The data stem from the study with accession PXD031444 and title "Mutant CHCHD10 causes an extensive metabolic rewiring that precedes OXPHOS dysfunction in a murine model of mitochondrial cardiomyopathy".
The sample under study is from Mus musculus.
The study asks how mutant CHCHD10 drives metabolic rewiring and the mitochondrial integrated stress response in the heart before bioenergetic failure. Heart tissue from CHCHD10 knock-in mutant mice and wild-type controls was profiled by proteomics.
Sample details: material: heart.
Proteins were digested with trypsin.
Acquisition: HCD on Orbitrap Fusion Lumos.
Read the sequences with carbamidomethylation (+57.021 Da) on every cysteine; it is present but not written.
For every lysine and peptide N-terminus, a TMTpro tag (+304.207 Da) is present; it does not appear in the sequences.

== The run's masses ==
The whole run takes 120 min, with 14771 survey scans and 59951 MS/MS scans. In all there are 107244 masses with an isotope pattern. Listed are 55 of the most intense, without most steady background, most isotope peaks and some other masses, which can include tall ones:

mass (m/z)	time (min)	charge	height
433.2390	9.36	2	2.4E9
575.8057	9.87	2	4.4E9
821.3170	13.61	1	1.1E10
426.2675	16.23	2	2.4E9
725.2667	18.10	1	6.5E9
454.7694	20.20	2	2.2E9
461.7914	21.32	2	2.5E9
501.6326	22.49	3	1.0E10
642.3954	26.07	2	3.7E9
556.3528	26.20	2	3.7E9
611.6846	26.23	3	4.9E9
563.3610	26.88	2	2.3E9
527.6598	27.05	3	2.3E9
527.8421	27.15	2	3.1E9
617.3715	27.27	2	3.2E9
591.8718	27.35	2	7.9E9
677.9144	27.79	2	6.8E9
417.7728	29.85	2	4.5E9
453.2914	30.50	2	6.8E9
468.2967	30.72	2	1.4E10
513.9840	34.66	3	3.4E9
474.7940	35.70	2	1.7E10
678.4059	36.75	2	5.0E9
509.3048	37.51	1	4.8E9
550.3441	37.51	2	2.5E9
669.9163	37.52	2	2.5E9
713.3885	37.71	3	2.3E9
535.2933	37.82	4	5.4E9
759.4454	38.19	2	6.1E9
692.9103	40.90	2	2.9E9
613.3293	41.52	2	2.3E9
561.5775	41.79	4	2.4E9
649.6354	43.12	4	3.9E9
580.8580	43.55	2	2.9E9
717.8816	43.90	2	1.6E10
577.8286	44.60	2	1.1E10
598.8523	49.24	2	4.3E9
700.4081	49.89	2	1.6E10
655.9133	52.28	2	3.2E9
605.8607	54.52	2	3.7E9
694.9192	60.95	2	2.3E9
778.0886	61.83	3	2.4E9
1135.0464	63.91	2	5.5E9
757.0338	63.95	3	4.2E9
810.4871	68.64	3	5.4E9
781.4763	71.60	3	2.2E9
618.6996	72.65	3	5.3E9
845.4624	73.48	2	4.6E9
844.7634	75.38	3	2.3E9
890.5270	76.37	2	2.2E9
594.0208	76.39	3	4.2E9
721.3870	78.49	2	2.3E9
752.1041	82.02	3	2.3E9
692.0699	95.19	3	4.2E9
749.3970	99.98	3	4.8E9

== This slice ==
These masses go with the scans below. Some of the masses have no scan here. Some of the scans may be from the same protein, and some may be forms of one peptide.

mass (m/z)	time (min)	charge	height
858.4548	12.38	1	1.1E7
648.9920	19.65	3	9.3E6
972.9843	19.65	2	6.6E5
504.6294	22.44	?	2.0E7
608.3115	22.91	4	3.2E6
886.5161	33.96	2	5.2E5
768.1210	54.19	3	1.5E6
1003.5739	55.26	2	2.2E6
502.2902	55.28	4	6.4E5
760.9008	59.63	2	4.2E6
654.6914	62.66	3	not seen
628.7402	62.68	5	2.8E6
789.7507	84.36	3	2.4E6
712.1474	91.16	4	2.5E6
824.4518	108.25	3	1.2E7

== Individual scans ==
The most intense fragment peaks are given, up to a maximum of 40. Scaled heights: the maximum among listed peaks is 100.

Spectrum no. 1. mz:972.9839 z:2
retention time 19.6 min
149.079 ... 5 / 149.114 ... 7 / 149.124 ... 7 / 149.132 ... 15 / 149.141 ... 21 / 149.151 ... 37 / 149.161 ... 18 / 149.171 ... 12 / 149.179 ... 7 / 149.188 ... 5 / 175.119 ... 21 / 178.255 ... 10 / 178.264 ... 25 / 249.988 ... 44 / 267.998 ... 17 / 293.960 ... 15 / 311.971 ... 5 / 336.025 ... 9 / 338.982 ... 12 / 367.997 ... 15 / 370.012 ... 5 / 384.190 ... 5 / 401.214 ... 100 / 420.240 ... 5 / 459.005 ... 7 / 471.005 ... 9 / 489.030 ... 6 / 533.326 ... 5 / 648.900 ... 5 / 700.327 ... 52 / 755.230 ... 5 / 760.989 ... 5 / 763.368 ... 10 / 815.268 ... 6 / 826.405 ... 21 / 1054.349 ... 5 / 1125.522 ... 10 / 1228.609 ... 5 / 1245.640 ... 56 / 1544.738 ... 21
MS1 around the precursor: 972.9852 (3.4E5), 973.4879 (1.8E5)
Marked peaks: 175.12 y1; 401.21 y3; 700.33 y6; 763.37 y13^2; 420.24 b1; 533.33 b2; 1245.64 b8; 1544.74 b11; 384.19 y3-17; 1228.61 b8-17
Suggested sequence: DLPNRTEDPSDPER (prob. 90%)
Protein: Ryanodine receptor 2 (Ryr2, E9Q401)

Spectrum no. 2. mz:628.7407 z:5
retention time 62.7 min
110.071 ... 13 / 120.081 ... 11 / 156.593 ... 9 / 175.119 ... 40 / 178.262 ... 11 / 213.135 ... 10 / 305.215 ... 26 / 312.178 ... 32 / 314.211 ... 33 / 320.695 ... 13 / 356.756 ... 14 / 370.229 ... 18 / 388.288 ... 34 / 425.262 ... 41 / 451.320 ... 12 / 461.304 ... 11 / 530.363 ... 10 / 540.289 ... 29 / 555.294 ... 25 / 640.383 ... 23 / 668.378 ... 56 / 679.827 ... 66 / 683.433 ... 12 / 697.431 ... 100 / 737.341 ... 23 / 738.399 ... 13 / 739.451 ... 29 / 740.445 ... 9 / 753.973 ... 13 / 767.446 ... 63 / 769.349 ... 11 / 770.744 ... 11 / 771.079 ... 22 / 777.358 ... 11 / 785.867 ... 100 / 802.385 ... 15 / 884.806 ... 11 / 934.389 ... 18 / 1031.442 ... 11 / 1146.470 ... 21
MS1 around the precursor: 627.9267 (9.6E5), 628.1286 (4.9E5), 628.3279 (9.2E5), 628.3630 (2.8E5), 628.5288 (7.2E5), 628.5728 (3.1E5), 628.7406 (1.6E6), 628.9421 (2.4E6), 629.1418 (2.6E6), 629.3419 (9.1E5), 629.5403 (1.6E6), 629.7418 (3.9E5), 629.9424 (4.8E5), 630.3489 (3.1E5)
Marked peaks: none
Suggested sequence: none found

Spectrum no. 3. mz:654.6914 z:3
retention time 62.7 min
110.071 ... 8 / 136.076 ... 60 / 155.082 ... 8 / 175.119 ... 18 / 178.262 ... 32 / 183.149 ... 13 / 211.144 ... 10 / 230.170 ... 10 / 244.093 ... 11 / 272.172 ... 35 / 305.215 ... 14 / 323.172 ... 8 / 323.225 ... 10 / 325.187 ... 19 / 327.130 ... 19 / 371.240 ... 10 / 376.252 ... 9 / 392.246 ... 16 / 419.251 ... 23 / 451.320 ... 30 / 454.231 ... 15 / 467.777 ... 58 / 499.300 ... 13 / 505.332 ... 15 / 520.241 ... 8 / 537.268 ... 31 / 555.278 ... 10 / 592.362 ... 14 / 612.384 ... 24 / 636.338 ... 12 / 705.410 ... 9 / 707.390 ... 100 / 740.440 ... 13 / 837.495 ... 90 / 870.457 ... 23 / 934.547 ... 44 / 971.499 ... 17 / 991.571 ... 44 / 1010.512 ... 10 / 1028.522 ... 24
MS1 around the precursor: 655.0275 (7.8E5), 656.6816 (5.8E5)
Marked peaks: 175.12 y1; 272.17 y2; 371.24 y3; 499.30 y4; 612.38 y5; 740.44 y6; 837.50 y7; 419.25 y7^2; 934.55 y8; 467.78 y8^2; 991.57 y9; 392.25 b1; 505.33 b2; 592.36 b3; 707.39 b4; 870.46 b5; 971.50 b6; 1028.52 b7; 1010.51 b7-18; 155.08 int(GP); 323.17 int(PPQ); 325.19 int(QVP); 136.08 Y immonium; 305.22 whole tag
Suggested sequence: SLSDYTGPPQLQVPR (prob. 99%)
Protein: Supervillin (Svil, Q8K4L3)

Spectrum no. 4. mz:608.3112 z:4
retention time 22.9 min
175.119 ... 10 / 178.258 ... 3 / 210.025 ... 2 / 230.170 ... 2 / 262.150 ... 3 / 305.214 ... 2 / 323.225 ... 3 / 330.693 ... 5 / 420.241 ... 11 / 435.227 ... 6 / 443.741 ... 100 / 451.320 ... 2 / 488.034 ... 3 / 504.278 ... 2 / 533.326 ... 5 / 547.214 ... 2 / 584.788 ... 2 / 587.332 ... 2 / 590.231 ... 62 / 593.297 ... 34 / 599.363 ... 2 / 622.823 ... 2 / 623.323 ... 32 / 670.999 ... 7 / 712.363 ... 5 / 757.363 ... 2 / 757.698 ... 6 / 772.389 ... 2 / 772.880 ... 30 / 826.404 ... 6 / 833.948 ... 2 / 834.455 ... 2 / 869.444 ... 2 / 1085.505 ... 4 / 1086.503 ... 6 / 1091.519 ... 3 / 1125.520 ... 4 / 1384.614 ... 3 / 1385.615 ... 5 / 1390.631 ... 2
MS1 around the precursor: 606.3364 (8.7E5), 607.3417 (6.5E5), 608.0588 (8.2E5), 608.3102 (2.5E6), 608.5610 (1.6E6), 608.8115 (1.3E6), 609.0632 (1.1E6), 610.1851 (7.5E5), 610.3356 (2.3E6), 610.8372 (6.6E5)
Against scan 1, this peptide measures about 485.26 Da heavier. The peaks in common include scan 1's b1, b2 and y1.
Marked peaks: 175.12 y1; 504.28 y4; 330.69 y5^2; 443.74 y7^2; 593.30 y10^2; 671.00 y17^3; 420.24 b1; 533.33 b2; 623.32 b8^2; 772.88 b11^2; 772.39 y6-17; 869.44 y7-17; 435.23 y7-17^2; 584.79 y10-17^2; 712.36 int(PERTVE); 305.21 whole tag
Suggested sequence: DLPNRTEDPSDPERTVER (prob. 90%)
Protein: Ryanodine receptor 2 (Ryr2, E9Q401)

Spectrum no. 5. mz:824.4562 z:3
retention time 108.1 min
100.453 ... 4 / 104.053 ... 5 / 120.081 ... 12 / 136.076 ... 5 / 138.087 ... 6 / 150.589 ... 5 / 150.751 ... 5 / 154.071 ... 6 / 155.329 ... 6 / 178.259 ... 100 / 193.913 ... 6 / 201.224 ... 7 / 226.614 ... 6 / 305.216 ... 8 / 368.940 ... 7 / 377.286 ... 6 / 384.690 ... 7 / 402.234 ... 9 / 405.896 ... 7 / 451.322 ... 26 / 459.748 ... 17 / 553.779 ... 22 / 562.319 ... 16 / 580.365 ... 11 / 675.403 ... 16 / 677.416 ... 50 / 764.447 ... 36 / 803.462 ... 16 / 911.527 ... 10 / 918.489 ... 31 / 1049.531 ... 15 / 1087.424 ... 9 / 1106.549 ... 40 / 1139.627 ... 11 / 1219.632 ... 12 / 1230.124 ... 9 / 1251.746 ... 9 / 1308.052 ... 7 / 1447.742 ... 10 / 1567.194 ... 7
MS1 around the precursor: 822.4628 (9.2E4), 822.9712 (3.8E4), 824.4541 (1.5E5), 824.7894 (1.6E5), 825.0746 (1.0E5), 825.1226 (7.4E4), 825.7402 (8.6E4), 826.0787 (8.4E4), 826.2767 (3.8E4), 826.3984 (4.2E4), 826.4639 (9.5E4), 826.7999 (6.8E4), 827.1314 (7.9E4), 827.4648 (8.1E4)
Marked peaks: 451.32 y1; 580.37 y2; 677.42 y3; 764.45 y4; 911.53 y5; 1139.63 y7; 562.32 b2; 675.40 b3; 803.46 b4; 918.49 b5; 1049.53 b6; 1106.55 b7; 1219.63 b8; 1447.74 b10; 104.05 M immonium; 120.08 F immonium; 305.22 whole tag
Suggested sequence: EQLQDMGLIDLFSPEK (prob. 90%)
Protein: Antithrombin-III (Serpinc1, P32261)

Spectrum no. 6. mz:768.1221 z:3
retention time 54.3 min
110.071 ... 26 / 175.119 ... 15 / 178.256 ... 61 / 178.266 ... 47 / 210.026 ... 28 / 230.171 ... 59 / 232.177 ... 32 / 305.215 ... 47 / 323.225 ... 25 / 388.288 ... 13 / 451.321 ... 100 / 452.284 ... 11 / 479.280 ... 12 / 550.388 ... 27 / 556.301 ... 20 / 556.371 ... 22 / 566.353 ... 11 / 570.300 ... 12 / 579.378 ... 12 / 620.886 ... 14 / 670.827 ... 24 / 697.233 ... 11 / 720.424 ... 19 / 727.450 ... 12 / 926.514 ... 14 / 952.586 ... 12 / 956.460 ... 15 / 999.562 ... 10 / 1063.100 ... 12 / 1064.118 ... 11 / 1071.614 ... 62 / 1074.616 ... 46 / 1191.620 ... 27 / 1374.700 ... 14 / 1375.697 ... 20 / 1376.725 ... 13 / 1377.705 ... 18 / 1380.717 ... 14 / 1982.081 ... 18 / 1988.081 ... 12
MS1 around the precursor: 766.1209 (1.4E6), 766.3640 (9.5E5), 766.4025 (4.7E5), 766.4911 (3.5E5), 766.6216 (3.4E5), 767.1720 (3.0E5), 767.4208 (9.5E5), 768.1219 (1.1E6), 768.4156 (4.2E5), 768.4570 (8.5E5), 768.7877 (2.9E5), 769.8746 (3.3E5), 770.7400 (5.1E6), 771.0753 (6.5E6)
Marked peaks: 451.32 y1; 566.35 y2; 556.37 y4^2; 727.45 y7^2; 479.28 b2; 720.42 b4; 1191.62 b8; 926.51 b11^2; 305.22 whole tag
Suggested sequence: SSLQENLDLKDK (prob. 85%) / another sequence or form (prob. 15%)
Protein: Supervillin (Svil, Q8K4L3)

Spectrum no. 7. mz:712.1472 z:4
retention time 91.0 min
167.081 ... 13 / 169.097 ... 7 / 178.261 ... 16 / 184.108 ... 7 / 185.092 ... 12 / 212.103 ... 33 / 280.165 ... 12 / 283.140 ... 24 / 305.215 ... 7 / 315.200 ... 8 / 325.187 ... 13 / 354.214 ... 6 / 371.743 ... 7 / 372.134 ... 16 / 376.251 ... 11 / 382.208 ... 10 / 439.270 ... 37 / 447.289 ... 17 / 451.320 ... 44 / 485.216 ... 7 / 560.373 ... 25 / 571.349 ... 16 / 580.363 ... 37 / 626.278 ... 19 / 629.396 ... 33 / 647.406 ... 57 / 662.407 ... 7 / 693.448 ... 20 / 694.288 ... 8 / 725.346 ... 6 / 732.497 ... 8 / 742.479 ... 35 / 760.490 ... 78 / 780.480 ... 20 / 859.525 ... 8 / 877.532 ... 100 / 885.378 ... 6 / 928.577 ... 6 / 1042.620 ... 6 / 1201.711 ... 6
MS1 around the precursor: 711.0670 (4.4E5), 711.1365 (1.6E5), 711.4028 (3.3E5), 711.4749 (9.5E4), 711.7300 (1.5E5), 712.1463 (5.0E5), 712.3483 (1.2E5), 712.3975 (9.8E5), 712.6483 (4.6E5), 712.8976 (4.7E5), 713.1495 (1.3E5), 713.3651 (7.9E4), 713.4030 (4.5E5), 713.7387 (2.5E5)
Marked peaks: 451.32 y1; 580.36 y2; 693.45 y3; 780.48 y4; 877.53 y5; 439.27 y5^2; 1201.71 y8; 376.25 b1; 447.29 b2; 560.37 b3; 647.41 b4; 760.49 b5; 928.58 b7; 1042.62 b8; 859.53 y5-18; 629.40 b4-18; 742.48 b5-18; 732.50 a5; 167.08 int(PS-18); 169.10 int(PA); 184.11 int(PN-28); 185.09 int(PS); 212.10 int(PN); 283.14 int(PAN); 325.19 int(PNI); 372.13 int(CPN); 382.21 int(PANV); 485.22 int(CPNI); 626.28 int(PANVED); 305.22 whole tag
Suggested sequence: AALSLPANVEDVCPNIPSLEK (prob. 99%)
Protein: Ryanodine receptor 2 (Ryr2, E9Q401)

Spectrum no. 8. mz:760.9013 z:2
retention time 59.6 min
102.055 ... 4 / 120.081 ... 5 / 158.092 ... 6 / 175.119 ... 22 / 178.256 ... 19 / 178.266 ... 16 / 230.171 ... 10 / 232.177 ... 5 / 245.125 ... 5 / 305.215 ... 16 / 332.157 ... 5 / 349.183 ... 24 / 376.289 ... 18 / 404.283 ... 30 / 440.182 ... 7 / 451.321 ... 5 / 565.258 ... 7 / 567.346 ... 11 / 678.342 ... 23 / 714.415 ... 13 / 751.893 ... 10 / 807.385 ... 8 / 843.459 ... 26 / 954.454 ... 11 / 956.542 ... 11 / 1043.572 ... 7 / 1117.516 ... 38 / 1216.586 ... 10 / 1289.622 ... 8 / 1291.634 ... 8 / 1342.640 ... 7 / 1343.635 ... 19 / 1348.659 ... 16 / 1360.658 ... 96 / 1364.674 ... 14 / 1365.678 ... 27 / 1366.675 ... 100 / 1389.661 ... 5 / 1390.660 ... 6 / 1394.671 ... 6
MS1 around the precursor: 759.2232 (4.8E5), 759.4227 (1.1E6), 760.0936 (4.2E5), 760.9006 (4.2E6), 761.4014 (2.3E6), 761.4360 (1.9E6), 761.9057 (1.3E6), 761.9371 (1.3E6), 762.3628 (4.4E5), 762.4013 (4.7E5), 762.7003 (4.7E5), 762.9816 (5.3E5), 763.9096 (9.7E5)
Marked peaks: 175.12 y1; 349.18 y3; 565.26 y5; 678.34 y6; 807.39 y7; 954.45 y8; 1117.52 y9; 404.28 b1; 567.35 b2; 714.42 b3; 843.46 b4; 956.54 b5; 1043.57 b6; 158.09 y1-17; 245.13 y2-17; 332.16 y3-17; 376.29 a1; 751.89 parent-18^2; 440.18 int(YFE); 102.06 E immonium; 120.08 F immonium; 305.22 whole tag
Suggested sequence: VYFEISESSR (prob. 99%)
Protein: Ryanodine receptor 2 (Ryr2, E9Q401) (or a close relative)

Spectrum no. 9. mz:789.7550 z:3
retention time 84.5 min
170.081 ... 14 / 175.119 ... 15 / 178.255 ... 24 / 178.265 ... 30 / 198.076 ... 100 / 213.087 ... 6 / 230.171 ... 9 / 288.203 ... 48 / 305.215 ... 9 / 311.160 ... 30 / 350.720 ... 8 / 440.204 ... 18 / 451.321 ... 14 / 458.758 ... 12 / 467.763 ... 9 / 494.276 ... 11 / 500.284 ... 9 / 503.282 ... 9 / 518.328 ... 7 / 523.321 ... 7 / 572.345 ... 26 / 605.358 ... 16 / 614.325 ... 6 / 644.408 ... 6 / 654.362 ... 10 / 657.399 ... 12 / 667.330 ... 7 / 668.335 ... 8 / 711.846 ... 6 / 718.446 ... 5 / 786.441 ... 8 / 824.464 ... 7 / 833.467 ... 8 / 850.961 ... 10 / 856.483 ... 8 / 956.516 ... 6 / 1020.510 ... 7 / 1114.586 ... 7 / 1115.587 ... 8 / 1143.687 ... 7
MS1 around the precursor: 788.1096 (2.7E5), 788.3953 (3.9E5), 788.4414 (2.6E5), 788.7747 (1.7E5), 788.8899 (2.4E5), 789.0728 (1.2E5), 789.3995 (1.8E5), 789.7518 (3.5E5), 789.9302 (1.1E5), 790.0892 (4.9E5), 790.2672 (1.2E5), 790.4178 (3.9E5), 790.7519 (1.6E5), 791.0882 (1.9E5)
Marked peaks: 175.12 y1; 657.40 y6; 1020.51 y9; 518.33 b3; 605.36 b4; 718.45 b5; 833.47 b6; 956.52 y9-64; 1114.59 y11-64; 305.22 whole tag; 1115.59 y11-64 iso1
Suggested sequence: AAASLDTAALSATDM[+15.9949]ALALNR (prob. 90%)
Protein: Ryanodine receptor 2 (Ryr2, E9Q401)

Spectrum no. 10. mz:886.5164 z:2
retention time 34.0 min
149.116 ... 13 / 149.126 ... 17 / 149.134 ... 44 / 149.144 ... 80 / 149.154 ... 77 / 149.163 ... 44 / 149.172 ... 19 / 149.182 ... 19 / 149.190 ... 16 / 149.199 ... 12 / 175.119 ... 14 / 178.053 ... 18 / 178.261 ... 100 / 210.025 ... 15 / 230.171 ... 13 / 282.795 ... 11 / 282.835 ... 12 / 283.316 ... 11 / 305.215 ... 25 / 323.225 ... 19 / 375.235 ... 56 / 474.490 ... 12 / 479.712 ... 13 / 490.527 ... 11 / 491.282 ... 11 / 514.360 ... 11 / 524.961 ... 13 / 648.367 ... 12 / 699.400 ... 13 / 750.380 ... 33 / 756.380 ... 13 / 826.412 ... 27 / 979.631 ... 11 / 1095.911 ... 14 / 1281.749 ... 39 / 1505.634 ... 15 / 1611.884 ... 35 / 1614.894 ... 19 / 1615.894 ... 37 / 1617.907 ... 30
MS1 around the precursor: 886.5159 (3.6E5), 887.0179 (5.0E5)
Marked peaks: 175.12 y1; 375.24 y3; 750.38 y6; 1281.75 y8; 491.28 b2; 699.40 b7^2; 305.22 whole tag
Suggested sequence: ADVKPYDVTR (prob. 45%) / another sequence or form (prob. 55%)
Protein: Supervillin (Svil, Q8K4L3), if the peptide is right

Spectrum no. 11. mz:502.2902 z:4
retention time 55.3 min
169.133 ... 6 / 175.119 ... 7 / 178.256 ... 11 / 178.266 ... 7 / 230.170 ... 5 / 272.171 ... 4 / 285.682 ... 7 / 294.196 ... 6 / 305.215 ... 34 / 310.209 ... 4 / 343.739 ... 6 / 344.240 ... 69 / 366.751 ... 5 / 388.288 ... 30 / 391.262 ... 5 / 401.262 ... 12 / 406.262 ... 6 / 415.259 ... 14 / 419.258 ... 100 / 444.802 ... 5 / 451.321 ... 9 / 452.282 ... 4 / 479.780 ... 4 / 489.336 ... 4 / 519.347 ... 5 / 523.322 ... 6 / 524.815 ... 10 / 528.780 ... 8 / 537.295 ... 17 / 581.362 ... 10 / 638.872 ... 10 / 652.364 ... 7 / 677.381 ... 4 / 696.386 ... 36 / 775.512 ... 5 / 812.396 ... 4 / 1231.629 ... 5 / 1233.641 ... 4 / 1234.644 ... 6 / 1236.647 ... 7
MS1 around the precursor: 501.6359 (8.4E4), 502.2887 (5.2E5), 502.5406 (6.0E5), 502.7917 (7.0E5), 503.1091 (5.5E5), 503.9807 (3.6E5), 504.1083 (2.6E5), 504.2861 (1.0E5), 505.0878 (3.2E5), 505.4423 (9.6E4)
Marked peaks: 175.12 y1; 272.17 y2; 775.51 y4; 444.80 y5^2; 524.82 y6^2; 581.36 y7^2; 638.87 y8^2; 696.39 y9^2; 419.26 b1; 1231.63 b8; 391.26 a1; 305.22 whole tag
Suggested sequence: NPVDDICIAKPR (prob. 99%)
Protein: Antithrombin-III (Serpinc1, P32261)

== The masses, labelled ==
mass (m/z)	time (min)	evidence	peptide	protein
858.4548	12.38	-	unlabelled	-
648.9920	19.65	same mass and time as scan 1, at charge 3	DLPNRTEDPSDPER	Ryr2
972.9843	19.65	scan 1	DLPNRTEDPSDPER	Ryr2
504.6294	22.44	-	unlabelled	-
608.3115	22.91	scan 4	DLPNRTEDPSDPERTVER	Ryr2
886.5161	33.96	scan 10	ADVKPYDVTR (only a guess)	Svil, if the peptide is right
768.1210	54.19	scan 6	SSLQENLDLKDK	Svil
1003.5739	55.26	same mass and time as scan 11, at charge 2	NPVDDICIAKPR	Serpinc1
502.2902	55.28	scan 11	NPVDDICIAKPR	Serpinc1
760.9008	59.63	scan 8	VYFEISESSR	Ryr2 (or a close relative)
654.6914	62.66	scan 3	SLSDYTGPPQLQVPR	Svil
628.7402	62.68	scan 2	unlabelled	-
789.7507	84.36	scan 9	AAASLDTAALSATDM[+15.9949]ALALNR	Ryr2
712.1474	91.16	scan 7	AALSLPANVEDVCPNIPSLEK	Ryr2
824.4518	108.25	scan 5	EQLQDMGLIDLFSPEK	Serpinc1

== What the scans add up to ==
- Scans 1, 4, 7, 8 and 9: 5 peptides of Ryanodine receptor 2 (Ryr2, E9Q401). These scans cover residues 2497-2517, 3192-3212, 3532-3549 and 4147-4156 of its 4966 residues. 1 of the peptides could also come from a close relative.
- Scans 3 and 6: 2 peptides of Supervillin (Svil, Q8K4L3). These scans cover residues 508-522 and 983-994 of its 2170 residues. Scan 10 may belong here too.
- Scans 5 and 11: 2 peptides of Antithrombin-III (Serpinc1, P32261). These scans cover residues 35-46 and 366-381 of its 465 residues.